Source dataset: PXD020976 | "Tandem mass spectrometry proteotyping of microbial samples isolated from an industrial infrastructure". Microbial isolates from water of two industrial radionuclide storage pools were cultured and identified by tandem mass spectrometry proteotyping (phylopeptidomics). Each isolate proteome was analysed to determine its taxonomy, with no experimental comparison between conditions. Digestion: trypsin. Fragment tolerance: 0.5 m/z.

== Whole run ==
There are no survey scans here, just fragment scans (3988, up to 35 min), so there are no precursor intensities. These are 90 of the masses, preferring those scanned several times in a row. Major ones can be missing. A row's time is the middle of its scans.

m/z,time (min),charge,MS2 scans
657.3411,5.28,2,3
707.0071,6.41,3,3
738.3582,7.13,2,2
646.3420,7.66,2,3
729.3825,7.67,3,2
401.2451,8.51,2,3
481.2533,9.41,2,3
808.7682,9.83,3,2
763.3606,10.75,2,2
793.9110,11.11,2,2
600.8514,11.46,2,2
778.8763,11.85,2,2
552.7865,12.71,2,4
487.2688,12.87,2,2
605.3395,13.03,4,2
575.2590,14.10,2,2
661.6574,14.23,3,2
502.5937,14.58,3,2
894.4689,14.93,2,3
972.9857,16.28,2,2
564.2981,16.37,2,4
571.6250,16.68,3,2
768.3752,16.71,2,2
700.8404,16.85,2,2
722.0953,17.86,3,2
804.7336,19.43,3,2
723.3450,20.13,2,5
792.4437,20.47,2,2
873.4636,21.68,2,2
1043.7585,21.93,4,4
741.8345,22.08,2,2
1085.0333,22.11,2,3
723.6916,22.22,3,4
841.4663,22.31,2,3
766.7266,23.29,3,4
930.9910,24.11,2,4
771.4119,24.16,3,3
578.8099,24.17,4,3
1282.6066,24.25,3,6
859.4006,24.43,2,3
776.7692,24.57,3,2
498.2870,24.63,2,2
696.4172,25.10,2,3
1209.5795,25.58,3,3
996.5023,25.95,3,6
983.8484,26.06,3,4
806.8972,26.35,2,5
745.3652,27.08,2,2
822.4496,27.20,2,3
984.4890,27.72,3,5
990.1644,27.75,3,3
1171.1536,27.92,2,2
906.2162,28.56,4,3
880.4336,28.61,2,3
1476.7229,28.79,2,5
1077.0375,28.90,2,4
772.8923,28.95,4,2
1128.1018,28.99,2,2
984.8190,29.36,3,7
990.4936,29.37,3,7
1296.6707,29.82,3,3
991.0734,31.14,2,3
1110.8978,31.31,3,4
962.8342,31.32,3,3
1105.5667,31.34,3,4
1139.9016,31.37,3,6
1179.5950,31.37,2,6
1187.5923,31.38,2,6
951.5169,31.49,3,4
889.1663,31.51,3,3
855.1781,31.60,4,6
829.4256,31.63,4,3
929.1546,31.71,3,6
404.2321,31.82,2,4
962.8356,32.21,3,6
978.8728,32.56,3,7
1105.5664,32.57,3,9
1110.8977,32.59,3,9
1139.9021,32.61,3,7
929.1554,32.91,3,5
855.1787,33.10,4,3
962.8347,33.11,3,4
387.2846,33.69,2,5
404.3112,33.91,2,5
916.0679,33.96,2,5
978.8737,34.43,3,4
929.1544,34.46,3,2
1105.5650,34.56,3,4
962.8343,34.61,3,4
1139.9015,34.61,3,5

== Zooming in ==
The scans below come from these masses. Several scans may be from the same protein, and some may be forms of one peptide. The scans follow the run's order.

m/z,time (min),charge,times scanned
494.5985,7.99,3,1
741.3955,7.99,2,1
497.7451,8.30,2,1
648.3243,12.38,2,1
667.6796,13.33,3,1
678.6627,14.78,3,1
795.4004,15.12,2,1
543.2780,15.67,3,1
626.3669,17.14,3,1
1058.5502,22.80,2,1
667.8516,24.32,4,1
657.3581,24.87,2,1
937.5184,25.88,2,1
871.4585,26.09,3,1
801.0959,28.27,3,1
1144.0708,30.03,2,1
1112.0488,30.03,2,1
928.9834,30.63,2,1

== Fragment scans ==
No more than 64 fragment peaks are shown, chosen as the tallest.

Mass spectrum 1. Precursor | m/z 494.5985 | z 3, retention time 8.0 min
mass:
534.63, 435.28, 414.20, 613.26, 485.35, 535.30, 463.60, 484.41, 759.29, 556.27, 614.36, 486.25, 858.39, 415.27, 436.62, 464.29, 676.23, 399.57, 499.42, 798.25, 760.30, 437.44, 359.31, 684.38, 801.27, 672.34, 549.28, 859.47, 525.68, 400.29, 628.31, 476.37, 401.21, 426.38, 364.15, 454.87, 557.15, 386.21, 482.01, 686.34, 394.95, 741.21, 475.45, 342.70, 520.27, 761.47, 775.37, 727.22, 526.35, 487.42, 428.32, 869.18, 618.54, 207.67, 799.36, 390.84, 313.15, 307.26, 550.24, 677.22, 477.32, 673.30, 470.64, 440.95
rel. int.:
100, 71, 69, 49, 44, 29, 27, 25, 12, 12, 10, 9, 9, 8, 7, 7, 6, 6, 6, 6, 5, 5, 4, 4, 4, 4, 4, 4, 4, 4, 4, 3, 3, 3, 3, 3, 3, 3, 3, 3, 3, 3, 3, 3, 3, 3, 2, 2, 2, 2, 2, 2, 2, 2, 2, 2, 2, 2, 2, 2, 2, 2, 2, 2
Peak annotations:
* 342.70 = y8++
* 364.15 = b8++
* 386.21 = b4
* 414.20 = y4
* 415.27 = y4 isotope
* 435.28 = b10++
* 463.60 = b11++
* 534.63 = b13++
* 556.27 = y6
* 557.15 = y6 isotope
* 613.26 = y7
* 614.36 = y7 isotope
* 684.38 = y8
Proposed sequence: KDAAQAAAAAGAAPAAR [99%]
Source protein: Outer membrane protein assembly factor BamE (bamE, A0A2N4TPG6, Ralstonia pickettii)

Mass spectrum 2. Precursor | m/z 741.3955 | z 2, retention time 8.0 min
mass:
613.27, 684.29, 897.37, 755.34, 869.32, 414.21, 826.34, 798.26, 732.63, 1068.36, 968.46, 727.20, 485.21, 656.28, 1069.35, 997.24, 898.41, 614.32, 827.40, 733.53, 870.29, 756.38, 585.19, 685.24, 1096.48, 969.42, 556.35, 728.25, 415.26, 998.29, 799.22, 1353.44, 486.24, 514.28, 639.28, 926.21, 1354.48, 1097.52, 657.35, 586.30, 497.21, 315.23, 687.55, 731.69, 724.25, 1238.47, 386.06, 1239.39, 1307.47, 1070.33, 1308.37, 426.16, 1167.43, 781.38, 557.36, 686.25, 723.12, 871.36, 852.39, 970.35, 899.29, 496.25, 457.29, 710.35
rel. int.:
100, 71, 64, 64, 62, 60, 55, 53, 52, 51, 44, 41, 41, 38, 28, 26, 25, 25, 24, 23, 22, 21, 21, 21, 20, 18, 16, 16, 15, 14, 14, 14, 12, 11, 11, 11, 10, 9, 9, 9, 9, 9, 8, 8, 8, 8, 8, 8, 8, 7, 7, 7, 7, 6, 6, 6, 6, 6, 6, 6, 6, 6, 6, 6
Same neutral mass as scan 1, in a different charge state and at about the same time. Recurring here: that scan's b4, y4, y6, y7 and y8.
Peak annotations:
* 315.23 = b3
* 386.06 = b4
* 414.21 = y4
* 415.26 = y4 isotope
* 485.21 = y5
* 486.24 = y5 isotope
* 496.25 = b5-H2O
* 497.21 = b5-NH3
* 514.28 = b5
* 556.35 = y6
* 557.36 = y6 isotope
* 585.19 = b6
* 586.30 = b6 isotope
* 613.27 = y7
* 614.32 = y7 isotope
* 639.28 = b7-NH3
* 656.28 = b7
* 657.35 = b7 isotope
* 684.29 = y8
* 685.24 = y8 isotope
* 710.35 = b8-NH3
* 727.20 = b8
* 728.25 = b8 isotope
* 732.63 = prec-H2O++
* 755.34 = y9
* 756.38 = y9 isotope
* 781.38 = b9-NH3
* 798.26 = b9
* 799.22 = b9 isotope
* 826.34 = y10
* 827.40 = y10 isotope
* 852.39 = b10-NH3
* 869.32 = b10
* 870.29 = b10 isotope
* 897.37 = y11
* 898.41 = y11 isotope
* 968.46 = y12
* 969.42 = y12 isotope
* 1068.36 = b13
* 1069.35 = b13 isotope
* 1096.48 = y13
* 1097.52 = y13 isotope
* 1167.43 = y14
* 1238.47 = y15
* 1239.39 = y15 isotope
* 1307.47 = b16
* 1308.37 = b16 isotope
* 1353.44 = y16
* 1354.48 = y16 isotope
Proposed sequence: KDAAQAAAAAGAAPAAR [99%]
Source protein: Outer membrane protein assembly factor BamE (bamE, A0A2N4TPG6, Ralstonia pickettii)

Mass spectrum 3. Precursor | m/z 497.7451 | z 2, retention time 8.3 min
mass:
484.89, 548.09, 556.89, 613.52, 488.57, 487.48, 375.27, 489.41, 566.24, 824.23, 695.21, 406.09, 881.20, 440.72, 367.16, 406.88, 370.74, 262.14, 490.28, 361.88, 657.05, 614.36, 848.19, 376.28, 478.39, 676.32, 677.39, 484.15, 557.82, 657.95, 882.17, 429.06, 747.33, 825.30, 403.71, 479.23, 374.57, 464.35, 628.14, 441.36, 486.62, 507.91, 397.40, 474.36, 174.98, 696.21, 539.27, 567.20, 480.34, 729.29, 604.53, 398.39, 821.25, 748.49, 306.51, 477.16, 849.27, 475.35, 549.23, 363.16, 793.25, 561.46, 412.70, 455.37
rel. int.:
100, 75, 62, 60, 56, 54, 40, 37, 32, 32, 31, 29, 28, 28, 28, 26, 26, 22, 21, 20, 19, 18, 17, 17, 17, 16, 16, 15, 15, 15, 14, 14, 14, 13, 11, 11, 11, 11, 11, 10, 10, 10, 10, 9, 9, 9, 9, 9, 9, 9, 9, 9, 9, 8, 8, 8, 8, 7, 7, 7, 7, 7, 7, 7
Peak annotations:
* 367.16 = y3
* 412.70 = y7++
* 429.06 = b4
* 441.36 = y8++
* 477.16 = y4-H2O
* 488.57 = prec-H2O++
* 566.24 = y5
* 567.20 = y5 isotope
* 628.14 = b6
* 695.21 = y6
* 696.21 = y6 isotope
* 824.23 = y7
* 825.30 = y7 isotope
* 848.19 = b8
* 849.27 = b8 isotope
* 881.20 = y8
* 882.17 = y8 isotope
Proposed sequence: LGEEAQGYK [99%]
Source protein: Protein HflK (R38712_02417, A0ABN9I0Y1, Ralstonia pickettii)

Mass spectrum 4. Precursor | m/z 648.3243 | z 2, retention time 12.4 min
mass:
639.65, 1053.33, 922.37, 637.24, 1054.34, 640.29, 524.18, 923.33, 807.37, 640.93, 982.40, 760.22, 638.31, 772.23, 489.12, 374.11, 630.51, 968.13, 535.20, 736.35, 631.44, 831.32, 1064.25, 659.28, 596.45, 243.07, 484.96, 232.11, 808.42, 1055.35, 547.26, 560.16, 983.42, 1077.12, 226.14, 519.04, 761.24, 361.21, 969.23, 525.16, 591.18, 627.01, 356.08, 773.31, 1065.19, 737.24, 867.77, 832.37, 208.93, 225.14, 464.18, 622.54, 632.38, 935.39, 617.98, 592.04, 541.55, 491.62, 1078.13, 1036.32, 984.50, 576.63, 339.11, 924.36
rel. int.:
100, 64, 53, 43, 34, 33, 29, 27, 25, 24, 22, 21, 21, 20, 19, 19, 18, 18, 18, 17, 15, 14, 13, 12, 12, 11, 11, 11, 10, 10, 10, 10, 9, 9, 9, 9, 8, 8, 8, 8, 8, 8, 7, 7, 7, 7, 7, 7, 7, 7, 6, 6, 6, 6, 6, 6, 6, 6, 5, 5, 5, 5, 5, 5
Peak annotations:
* 225.14 = b2-H2O
* 226.14 = b2-NH3
* 232.11 = y2
* 243.07 = b2
* 356.08 = b3-H2O
* 361.21 = y3
* 374.11 = b3
* 489.12 = b4
* 524.18 = y4
* 525.16 = y4 isotope
* 560.16 = b5
* 591.18 = y10++
* 637.24 = y5
* 638.31 = y5 isotope
* 639.65 = prec-H2O++
* 640.29 = prec-NH3++
* 659.28 = b6
* 736.35 = y6
* 737.24 = y6 isotope
* 772.23 = b7
* 773.31 = b7 isotope
* 807.37 = y7
* 808.42 = y7 isotope
* 922.37 = y8
* 923.33 = y8 isotope
* 935.39 = b8
* 1053.33 = y9
* 1054.34 = y9 isotope
Proposed sequence: NKMDAVLYEGR [99%]
Source protein: Protein HflK (R38712_02417, A0ABN9I0Y1, Ralstonia pickettii)

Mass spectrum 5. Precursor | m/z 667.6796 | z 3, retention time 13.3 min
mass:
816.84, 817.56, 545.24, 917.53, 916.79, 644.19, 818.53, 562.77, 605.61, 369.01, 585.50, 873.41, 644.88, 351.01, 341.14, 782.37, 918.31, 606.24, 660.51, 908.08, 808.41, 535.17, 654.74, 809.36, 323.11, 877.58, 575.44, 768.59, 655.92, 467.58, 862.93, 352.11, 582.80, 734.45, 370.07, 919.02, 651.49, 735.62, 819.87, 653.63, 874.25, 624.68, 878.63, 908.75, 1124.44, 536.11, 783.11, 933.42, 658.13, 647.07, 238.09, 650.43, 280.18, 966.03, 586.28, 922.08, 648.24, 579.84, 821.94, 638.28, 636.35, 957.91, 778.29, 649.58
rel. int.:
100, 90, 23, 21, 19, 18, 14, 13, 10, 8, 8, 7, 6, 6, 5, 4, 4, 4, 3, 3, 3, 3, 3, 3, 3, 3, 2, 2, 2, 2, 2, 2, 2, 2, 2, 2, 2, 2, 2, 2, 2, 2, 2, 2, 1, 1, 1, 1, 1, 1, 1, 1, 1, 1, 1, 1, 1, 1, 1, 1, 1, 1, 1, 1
Peak annotations:
* 545.24 = y16+++
* 575.44 = y11++
* 644.19 = y19+++
* 768.59 = y15++
* 816.84 = y16++
* 873.41 = y17++
* 908.08 = y18-H2O++
* 916.79 = y18++
Proposed sequence: APSIPSAEVTDRVQSTAGSK [90%]
Source protein: Outer membrane protein assembly factor BamE (bamE, A0A2N4TPG6, Ralstonia pickettii)

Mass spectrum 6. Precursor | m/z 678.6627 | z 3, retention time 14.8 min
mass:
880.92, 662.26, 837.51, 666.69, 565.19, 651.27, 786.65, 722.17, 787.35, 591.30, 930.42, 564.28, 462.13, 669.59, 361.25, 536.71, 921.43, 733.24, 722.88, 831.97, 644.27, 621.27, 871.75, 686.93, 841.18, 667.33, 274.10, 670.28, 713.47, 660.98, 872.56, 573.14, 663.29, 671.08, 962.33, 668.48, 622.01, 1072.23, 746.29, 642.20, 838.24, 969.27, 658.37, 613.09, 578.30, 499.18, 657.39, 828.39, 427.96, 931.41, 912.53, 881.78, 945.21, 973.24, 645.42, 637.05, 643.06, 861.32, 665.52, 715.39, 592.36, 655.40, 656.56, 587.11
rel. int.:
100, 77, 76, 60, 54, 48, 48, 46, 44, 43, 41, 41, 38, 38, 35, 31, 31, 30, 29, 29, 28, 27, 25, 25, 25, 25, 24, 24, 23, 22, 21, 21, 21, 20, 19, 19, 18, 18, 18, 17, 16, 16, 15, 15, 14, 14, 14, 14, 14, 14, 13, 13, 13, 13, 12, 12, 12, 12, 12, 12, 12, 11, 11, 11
Peak annotations:
* 274.10 = y2
* 361.25 = y3
* 462.13 = y4
* 536.71 = b10++
* 573.14 = y5-H2O
* 587.11 = b11++
* 591.30 = y5
* 592.36 = y5 isotope
* 651.27 = b12++
* 662.26 = y6
* 663.29 = y6 isotope
* 686.93 = b13++
* 715.39 = y7-H2O
* 722.17 = b14++
* 733.24 = y7
* 786.65 = b15++
* 837.51 = b16++
* 861.32 = y8
* 880.92 = b17++
* 921.43 = b18-H2O++
* 930.42 = b18++
* 962.33 = y9
* 973.24 = b9
* 1072.23 = b10
Proposed sequence: TDRGGDEELVTQAAETSVR [99%]
Source protein: Protein HflK (R38712_02417, A0ABN9I0Y1, Ralstonia pickettii)

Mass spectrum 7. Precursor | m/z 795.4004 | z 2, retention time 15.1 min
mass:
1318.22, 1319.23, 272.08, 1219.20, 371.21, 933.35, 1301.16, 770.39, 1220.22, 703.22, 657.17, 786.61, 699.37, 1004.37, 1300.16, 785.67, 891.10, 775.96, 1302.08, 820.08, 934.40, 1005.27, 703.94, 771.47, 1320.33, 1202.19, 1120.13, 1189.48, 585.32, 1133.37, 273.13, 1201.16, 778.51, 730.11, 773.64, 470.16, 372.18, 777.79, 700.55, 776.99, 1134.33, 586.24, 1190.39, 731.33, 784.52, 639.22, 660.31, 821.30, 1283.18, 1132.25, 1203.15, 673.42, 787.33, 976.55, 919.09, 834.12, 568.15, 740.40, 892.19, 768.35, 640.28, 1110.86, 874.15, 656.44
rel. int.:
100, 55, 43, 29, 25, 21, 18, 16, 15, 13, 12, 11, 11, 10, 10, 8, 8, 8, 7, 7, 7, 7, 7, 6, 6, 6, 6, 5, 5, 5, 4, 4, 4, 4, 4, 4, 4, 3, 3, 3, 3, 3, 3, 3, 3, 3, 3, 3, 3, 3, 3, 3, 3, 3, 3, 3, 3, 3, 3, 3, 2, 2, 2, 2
Peak annotations:
* 272.08 = y2 or b3
* 371.21 = y3
* 372.18 = y3 isotope
* 470.16 = y4
* 585.32 = y5
* 639.22 = b7-H2O
* 657.17 = b7
* 699.37 = y6
* 700.55 = y6 isotope
* 703.22 = y13++
* 770.39 = y7
* 771.47 = y7 isotope
* 933.35 = y8
* 934.40 = y8 isotope
* 1004.37 = y9
* 1189.48 = y11
* 1190.39 = y11 isotope
* 1219.20 = b12
* 1220.22 = b12 isotope
* 1318.22 = y12
* 1319.23 = y12 isotope
Proposed sequence: AISEGQAYANDVVPR [99%]
Source protein: Protein HflK (R38712_02417, A0ABN9I0Y1, Ralstonia pickettii)

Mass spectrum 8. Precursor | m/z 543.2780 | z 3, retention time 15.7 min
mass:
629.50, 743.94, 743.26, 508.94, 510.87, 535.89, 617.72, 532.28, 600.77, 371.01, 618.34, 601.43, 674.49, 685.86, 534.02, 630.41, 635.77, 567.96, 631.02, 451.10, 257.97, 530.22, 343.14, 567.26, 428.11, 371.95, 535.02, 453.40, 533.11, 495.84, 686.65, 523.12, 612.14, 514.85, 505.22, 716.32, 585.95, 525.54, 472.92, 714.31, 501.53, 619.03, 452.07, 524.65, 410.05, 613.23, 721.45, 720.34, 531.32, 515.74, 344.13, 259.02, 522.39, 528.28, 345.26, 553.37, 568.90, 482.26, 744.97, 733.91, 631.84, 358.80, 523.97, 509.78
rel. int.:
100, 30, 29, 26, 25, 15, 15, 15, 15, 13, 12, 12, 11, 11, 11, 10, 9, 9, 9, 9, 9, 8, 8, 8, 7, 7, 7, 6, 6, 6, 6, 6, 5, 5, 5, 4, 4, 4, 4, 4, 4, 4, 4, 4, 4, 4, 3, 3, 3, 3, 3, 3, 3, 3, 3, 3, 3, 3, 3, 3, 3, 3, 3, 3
Peak annotations:
* 257.97 = b3
* 371.01 = b4
* 428.11 = b5
* 451.10 = y8++
* 482.26 = y4
* 508.94 = y9++
* 600.77 = y11++
* 612.14 = b7
* 629.50 = y12++
* 685.86 = y13++
* 716.32 = y6
* 743.26 = y14++
Proposed sequence: AADLGLADNAYAHAVR [99%]
Source protein: Beta-Ala-Xaa dipeptidase (C0Q88_20320, A0A2N4TM57, Ralstonia pickettii)

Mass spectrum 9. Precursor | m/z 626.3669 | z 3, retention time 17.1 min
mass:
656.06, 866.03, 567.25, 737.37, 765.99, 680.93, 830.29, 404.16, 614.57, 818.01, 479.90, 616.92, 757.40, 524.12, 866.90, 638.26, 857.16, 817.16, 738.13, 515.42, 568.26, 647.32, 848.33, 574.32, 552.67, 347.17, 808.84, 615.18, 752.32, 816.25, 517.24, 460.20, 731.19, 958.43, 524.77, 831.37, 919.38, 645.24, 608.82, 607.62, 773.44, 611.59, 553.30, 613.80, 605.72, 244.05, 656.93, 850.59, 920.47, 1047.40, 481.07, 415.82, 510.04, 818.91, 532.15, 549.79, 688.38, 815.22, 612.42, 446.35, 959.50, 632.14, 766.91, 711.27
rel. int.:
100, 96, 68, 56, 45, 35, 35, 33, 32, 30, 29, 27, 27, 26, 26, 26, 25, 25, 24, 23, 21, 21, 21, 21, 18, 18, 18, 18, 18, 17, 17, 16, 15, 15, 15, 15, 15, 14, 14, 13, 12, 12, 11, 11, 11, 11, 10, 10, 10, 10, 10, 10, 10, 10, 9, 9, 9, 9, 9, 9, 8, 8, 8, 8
Peak annotations:
* 244.05 = b2
* 347.17 = y3
* 404.16 = y4
* 415.82 = y8++ or b8-H2O++
* 460.20 = b9++
* 479.90 = y9++
* 515.42 = y10++ or b10-H2O++
* 517.24 = y5
* 524.12 = b10++
* 552.67 = b11++
* 567.25 = b5
* 568.26 = b5 isotope
* 616.92 = b12++
* 638.26 = b6
* 645.24 = y6
* 656.06 = y13++
* 680.93 = b13++
* 737.37 = b14++
* 765.99 = b15++
* 773.44 = y7
* 830.29 = y8
* 848.33 = b8
* 866.03 = b17++
* 919.38 = b9
* 920.47 = b9 isotope
* 958.43 = y9
* 959.50 = y9 isotope
Proposed sequence: KDPLIAPIAQGQQLGTVK [99%]
Source protein: serine-type D-Ala-D-Ala carboxypeptidase (DEE74_19885, A0A9Q2CEM8, Ralstonia pickettii)

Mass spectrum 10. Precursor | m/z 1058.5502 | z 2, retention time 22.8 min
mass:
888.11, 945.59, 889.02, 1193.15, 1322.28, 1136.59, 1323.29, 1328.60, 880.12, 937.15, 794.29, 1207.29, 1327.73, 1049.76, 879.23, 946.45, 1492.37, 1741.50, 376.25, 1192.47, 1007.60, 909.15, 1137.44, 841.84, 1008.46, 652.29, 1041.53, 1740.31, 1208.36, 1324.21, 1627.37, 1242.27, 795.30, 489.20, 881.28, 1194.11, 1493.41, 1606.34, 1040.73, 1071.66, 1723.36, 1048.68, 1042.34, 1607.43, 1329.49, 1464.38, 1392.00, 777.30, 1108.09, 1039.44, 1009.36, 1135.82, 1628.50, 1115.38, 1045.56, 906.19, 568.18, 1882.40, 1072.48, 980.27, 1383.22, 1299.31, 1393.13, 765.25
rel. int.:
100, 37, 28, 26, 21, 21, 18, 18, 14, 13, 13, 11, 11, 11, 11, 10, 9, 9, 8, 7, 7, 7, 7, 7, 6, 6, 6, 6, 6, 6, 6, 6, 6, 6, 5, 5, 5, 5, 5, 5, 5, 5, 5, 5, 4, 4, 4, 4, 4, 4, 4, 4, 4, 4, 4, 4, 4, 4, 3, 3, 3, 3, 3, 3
Peak annotations:
* 376.25 = y4
* 489.20 = y5
* 765.25 = y7
* 777.30 = b8-NH3
* 794.29 = b8
* 795.30 = b8 isotope
* 880.12 = y8
* 888.11 = y17++
* 909.15 = b9
* 945.59 = y18++
* 980.27 = b10
* 1108.09 = b11
* 1136.59 = y10
* 1137.44 = y10 isotope
* 1207.29 = y11
* 1322.28 = y12
* 1323.29 = y12 isotope
* 1464.38 = b14
* 1492.37 = y14
* 1493.41 = y14 isotope
* 1606.34 = y15
* 1607.43 = y15 isotope
* 1627.37 = b15
* 1628.50 = b15 isotope
Proposed sequence: LIDPANGIDAQQDLYIAASK [99%]
Source protein: Dihydroorotase (C0Q88_05680, A0A2N4TWV9, Ralstonia pickettii)

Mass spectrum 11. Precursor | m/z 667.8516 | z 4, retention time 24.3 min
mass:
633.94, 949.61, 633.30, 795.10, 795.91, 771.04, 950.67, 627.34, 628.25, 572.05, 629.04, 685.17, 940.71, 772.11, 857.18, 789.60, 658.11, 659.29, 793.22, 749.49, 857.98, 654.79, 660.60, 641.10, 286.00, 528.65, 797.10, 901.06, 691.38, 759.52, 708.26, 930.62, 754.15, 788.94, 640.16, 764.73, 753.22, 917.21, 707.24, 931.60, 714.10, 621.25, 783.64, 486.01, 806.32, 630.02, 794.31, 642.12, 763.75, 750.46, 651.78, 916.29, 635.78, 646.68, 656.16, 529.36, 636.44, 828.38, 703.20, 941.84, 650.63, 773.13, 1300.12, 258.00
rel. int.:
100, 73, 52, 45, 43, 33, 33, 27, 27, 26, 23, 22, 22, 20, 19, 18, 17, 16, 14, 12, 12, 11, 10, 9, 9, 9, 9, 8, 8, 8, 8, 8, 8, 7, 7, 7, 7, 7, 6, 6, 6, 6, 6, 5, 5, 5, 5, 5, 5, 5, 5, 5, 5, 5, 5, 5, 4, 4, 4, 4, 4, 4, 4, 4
Peak annotations:
* 258.00 = a2
* 286.00 = b2
* 572.05 = y15+++ or y10++
* 633.30 = y17+++
* 640.16 = b6-H2O
* 641.10 = y5
* 642.12 = y5 isotope
* 650.63 = b12++
* 658.11 = b6
* 685.17 = y12++
* 707.24 = b13++
* 749.49 = y13++
* 753.22 = b7-H2O
* 763.75 = b14++
* 771.04 = b7
* 772.11 = b7 isotope
* 793.22 = y14++
* 795.10 = y22+++
* 857.18 = y15++
* 901.06 = y16++
* 940.71 = y17-H2O++ or y17-NH3++
* 949.61 = y17++
Proposed sequence: WVGADELPSESELISEIDGIKRPK [99%]
Source protein: Outer membrane protein assembly factor BamE (bamE, A0A2N4TPG6, Ralstonia pickettii)

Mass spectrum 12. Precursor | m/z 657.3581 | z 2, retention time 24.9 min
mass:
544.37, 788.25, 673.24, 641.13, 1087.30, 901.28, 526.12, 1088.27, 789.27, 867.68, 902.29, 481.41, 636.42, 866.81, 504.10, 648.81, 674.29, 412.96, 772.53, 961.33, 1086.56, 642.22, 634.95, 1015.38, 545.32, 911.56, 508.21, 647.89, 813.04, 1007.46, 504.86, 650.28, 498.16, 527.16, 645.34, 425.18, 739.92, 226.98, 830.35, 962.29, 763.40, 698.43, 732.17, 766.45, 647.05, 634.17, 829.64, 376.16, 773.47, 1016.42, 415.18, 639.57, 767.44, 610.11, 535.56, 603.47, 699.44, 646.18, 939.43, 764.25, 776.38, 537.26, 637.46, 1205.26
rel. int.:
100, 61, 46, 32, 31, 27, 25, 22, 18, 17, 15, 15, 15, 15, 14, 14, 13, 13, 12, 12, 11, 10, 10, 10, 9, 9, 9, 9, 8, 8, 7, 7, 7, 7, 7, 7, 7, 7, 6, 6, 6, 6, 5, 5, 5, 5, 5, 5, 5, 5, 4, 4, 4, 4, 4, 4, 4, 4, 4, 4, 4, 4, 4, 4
Peak annotations:
* 226.98 = b2
* 376.16 = y4
* 412.96 = b3
* 498.16 = a4
* 508.21 = b4-H2O
* 526.12 = b4
* 527.16 = b4 isotope
* 544.37 = y10++
* 641.13 = b5
* 642.22 = b5 isotope
* 673.24 = y7
* 674.29 = y7 isotope
* 788.25 = y8
* 789.27 = y8 isotope
* 901.28 = y9
* 902.29 = y9 isotope
* 1087.30 = y10
* 1088.27 = y10 isotope
Proposed sequence: LLWLDPTVDGGK [90%]
Source protein: serine-type D-Ala-D-Ala carboxypeptidase (DEE74_19885, A0A9Q2CEM8, Ralstonia pickettii)

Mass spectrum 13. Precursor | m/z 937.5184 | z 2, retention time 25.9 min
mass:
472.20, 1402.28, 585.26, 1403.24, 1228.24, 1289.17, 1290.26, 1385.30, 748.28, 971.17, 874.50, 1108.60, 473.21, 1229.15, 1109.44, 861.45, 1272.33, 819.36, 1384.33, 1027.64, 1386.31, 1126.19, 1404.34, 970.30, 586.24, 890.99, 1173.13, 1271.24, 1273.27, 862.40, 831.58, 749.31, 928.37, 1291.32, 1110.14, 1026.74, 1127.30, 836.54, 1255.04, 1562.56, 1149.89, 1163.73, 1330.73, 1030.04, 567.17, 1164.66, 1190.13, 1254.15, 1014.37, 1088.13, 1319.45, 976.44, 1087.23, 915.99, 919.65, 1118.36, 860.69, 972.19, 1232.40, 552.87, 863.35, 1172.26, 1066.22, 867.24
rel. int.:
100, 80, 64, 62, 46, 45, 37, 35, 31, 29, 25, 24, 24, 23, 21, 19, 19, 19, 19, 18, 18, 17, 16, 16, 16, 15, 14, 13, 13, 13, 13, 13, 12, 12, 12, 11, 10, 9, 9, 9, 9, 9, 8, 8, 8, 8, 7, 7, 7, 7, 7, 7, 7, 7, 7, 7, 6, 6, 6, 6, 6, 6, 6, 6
Peak annotations:
* 472.20 = y4
* 473.21 = y4 isotope
* 567.17 = y5-H2O
* 585.26 = y5
* 586.24 = y5 isotope
* 748.28 = y6
* 749.31 = y6 isotope
* 831.58 = y15++
* 861.45 = y7
* 862.40 = y7 isotope
* 928.37 = prec-H2O++
* 1108.60 = b11-H2O
* 1109.44 = b11-H2O isotope
* 1118.36 = y10
* 1319.45 = y12
* 1562.56 = y14
Proposed sequence: VLVDQSNGSLLYLPLDK [99%]
Source protein: Protein HflK (R38712_02417, A0ABN9I0Y1, Ralstonia pickettii)

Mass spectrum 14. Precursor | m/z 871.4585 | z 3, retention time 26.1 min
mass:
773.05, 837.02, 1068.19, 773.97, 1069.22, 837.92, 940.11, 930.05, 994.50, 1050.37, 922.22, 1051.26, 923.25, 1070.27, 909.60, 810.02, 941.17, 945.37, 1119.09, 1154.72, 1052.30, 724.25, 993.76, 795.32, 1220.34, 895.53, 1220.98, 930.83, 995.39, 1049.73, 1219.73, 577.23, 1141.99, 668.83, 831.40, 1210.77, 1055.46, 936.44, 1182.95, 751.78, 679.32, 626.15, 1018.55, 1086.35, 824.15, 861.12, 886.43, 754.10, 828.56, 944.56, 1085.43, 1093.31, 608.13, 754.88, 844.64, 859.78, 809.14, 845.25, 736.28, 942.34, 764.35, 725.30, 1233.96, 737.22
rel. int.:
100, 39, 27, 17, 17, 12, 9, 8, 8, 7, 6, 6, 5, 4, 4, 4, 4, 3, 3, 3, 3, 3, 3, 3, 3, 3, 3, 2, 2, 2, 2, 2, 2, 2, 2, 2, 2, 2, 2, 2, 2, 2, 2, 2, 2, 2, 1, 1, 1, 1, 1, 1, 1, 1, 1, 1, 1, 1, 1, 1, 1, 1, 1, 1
Peak annotations:
* 577.23 = y5
* 773.05 = y14++
* 795.32 = y7
* 810.02 = b15++
* 837.02 = y15++
* 909.60 = b17++
* 930.05 = y17++
* 994.50 = y9
* 995.39 = y9 isotope
Proposed sequence: ILSVNVQSVQPPEQVQAAFDDVTK [90%]
Source protein: Protein HflK (R38712_02417, A0ABN9I0Y1, Ralstonia pickettii)

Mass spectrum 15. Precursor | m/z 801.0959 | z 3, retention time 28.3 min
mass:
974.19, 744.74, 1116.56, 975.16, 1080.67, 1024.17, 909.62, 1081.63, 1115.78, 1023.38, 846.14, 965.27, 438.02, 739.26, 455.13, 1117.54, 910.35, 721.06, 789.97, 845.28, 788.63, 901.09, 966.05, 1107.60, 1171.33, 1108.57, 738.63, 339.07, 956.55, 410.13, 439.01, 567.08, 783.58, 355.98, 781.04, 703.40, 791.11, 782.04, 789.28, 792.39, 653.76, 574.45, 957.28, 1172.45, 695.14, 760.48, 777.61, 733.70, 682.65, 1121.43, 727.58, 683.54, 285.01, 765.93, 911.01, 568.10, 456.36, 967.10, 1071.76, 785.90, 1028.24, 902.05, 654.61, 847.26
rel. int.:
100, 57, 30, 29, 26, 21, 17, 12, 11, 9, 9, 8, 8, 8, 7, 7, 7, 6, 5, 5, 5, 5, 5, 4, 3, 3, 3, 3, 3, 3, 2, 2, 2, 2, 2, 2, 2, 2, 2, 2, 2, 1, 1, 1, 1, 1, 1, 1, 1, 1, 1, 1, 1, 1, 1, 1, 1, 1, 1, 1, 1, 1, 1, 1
Peak annotations:
* 339.07 = b4-NH3
* 455.13 = b5
* 703.40 = y12++
* 744.74 = y20+++
* 788.63 = y14++
* 909.62 = y16++
* 965.27 = y17-H2O++
* 974.19 = y17++
* 1023.38 = y18++
* 1080.67 = y19++
* 1116.56 = y20++
Proposed sequence: AVANVEQNGIVFLDEIDKIASR [90%]
Source protein: ATP-dependent protease ATPase subunit HslU (hslU, B2U7X3, Ralstonia pickettii)

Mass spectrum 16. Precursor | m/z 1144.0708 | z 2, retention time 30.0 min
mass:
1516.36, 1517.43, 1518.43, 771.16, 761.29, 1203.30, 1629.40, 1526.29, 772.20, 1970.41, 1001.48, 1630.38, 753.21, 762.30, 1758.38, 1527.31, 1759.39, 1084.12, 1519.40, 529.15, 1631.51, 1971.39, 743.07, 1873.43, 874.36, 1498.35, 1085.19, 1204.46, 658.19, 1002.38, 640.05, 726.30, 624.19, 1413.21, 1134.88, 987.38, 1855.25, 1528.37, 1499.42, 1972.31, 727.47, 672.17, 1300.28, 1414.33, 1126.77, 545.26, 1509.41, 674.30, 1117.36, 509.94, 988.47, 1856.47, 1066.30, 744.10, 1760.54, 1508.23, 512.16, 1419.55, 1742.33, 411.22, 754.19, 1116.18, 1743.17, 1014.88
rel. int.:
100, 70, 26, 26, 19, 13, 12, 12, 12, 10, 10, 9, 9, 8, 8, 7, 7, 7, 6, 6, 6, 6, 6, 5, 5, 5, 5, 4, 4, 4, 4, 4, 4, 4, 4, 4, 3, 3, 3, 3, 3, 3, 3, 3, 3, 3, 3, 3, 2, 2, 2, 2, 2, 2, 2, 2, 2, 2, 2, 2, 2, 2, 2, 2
Peak annotations:
* 529.15 = b5
* 545.26 = y5
* 640.05 = b6-H2O
* 674.30 = y6
* 753.21 = b7-H2O
* 754.19 = b7-H2O isotope
* 761.29 = y7
* 762.30 = y7 isotope
* 771.16 = b7
* 772.20 = b7 isotope
* 874.36 = y8
* 987.38 = y9
* 988.47 = y9 isotope
* 1001.48 = y19++
* 1066.30 = b10-H2O
* 1084.12 = b10
* 1085.19 = b10 isotope
* 1134.88 = prec-H2O++
* 1203.30 = y11
* 1204.46 = y11 isotope
* 1300.28 = b12
* 1413.21 = b13
* 1414.33 = b13 isotope
* 1419.55 = y13
* 1516.36 = y14
* 1517.43 = y14 isotope
* 1526.29 = b14
* 1527.31 = b14 isotope
* 1629.40 = y15
* 1630.38 = y15 isotope
Proposed sequence: WVGADELPSESELISEIDGIK [99%]
Source protein: Outer membrane protein assembly factor BamE (bamE, A0A2N4TPG6, Ralstonia pickettii)

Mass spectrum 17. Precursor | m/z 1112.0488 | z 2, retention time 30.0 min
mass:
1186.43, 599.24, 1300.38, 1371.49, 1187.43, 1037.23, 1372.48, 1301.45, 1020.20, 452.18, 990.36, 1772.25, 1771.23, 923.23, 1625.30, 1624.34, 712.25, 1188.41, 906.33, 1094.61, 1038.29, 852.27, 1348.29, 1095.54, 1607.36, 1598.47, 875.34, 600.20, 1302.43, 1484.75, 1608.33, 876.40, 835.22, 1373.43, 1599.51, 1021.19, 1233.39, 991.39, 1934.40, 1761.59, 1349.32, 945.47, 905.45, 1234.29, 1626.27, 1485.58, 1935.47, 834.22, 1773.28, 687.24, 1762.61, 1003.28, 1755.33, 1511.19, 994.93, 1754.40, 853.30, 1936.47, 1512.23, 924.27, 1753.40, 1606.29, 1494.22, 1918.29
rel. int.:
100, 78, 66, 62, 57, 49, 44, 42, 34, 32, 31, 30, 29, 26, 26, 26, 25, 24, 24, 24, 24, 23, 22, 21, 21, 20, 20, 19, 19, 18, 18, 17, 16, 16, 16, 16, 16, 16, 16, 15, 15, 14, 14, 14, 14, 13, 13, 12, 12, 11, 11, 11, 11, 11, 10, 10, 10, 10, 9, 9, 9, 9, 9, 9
Peak annotations:
* 452.18 = y3
* 599.24 = y4
* 600.20 = y4 isotope
* 712.25 = y5
* 834.22 = b7-H2O
* 835.22 = b7-NH3
* 852.27 = b7
* 853.30 = b7 isotope
* 875.34 = y6
* 905.45 = b8-H2O
* 906.33 = b8-NH3
* 923.23 = b8
* 924.27 = b8 isotope
* 945.47 = y15++
* 990.36 = y7
* 991.39 = y7 isotope
* 994.93 = y16++
* 1037.23 = b9
* 1038.29 = b9 isotope
* 1186.43 = y9
* 1187.43 = y9 isotope
* 1233.39 = b11
* 1234.29 = b11 isotope
* 1300.38 = y10
* 1301.45 = y10 isotope
* 1371.49 = y11
* 1372.48 = y11 isotope
* 1484.75 = y12
* 1485.58 = y12 isotope
* 1598.47 = y13
* 1599.51 = y13 isotope
* 1761.59 = y14
* 1762.61 = y14 isotope
Proposed sequence: FSVQYNIANPVDYLFYNR [99%]
Source protein: Protein HflK (R38712_02417, A0ABN9I0Y1, Ralstonia pickettii)

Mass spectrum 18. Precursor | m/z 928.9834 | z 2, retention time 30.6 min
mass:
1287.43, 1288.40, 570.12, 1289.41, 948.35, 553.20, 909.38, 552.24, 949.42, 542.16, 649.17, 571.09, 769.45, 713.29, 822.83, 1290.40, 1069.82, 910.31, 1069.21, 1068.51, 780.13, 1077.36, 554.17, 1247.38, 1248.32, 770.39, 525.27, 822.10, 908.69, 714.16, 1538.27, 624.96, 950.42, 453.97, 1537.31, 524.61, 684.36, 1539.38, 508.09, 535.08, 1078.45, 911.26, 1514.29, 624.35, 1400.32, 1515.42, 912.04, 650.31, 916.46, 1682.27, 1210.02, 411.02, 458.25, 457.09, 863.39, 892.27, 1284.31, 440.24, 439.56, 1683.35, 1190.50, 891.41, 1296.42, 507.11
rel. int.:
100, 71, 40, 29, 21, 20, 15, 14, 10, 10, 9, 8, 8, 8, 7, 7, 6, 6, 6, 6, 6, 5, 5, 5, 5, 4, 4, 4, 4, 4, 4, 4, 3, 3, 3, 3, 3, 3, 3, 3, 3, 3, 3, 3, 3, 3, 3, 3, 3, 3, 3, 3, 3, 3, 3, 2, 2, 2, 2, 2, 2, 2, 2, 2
Peak annotations:
* 440.24 = y4-H2O
* 457.09 = b5
* 458.25 = y4
* 542.16 = a6
* 552.24 = b6-H2O
* 553.20 = b6-NH3
* 554.17 = b6-NH3 isotope
* 570.12 = b6
* 571.09 = b6 isotope
* 649.17 = b7-H2O
* 780.13 = b8
* 891.41 = b9-H2O
* 892.27 = b9-NH3
* 909.38 = b9
* 910.31 = b9 isotope
* 948.35 = y8
* 949.42 = y8 isotope
* 1077.36 = y9
* 1078.45 = y9 isotope
* 1190.50 = y10
* 1287.43 = y11
* 1288.40 = y11 isotope
Proposed sequence: NVEGGIPLEPFMDGLLR [99%]
Source protein: Probable potassium transport system protein Kup (kup, A0A2P4RCX7, Ralstonia pickettii)

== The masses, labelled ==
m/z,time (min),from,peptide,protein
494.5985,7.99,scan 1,KDAAQAAAAAGAAPAAR,bamE
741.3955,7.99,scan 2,KDAAQAAAAAGAAPAAR,bamE
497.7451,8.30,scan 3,LGEEAQGYK,Protein HflK (A0ABN9I0Y1)
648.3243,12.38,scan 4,NKMDAVLYEGR,Protein HflK (A0ABN9I0Y1)
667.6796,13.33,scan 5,APSIPSAEVTDRVQSTAGSK,bamE
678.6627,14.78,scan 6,TDRGGDEELVTQAAETSVR,Protein HflK (A0ABN9I0Y1)
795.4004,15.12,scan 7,AISEGQAYANDVVPR,Protein HflK (A0ABN9I0Y1)
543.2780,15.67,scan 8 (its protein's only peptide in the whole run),AADLGLADNAYAHAVR,Beta-Ala-Xaa dipeptidase (A0A2N4TM57) (rests on one peptide)
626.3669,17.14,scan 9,KDPLIAPIAQGQQLGTVK,serine-type D-Ala-D-Ala carboxypeptidase (A0A9Q2CEM8)
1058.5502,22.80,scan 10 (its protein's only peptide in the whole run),LIDPANGIDAQQDLYIAASK,Dihydroorotase (A0A2N4TWV9) (rests on one peptide)
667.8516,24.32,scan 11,WVGADELPSESELISEIDGIKRPK,bamE
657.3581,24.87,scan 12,LLWLDPTVDGGK,serine-type D-Ala-D-Ala carboxypeptidase (A0A9Q2CEM8)
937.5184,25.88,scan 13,VLVDQSNGSLLYLPLDK,Protein HflK (A0ABN9I0Y1)
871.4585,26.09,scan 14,ILSVNVQSVQPPEQVQAAFDDVTK,Protein HflK (A0ABN9I0Y1)
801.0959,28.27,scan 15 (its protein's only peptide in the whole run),AVANVEQNGIVFLDEIDKIASR,hslU (rests on one peptide)
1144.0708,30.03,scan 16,WVGADELPSESELISEIDGIK,bamE
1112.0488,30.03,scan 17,FSVQYNIANPVDYLFYNR,Protein HflK (A0ABN9I0Y1)
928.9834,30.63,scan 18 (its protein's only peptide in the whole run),NVEGGIPLEPFMDGLLR,kup (rests on one peptide)

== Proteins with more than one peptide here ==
- Scans 1, 2, 5, 11 and 16: 4 peptides of Outer membrane protein assembly factor BamE (bamE, A0A2N4TPG6, Ralstonia pickettii). These scans cover residues 129-189 of its 218 residues.
- Scans 3, 4, 6, 7, 13, 14 and 17: 7 peptides of Protein HflK (R38712_02417, A0ABN9I0Y1, Ralstonia pickettii). These scans cover residues 218-254, 260-270, 294-317, 325-339, 347-355 and 402-418 of its 475 residues.
- Scans 9 and 12: 2 peptides of serine-type D-Ala-D-Ala carboxypeptidase (DEE74_19885, A0A9Q2CEM8, Ralstonia pickettii). These scans cover residues 224-235 and 344-361 of its 400 residues.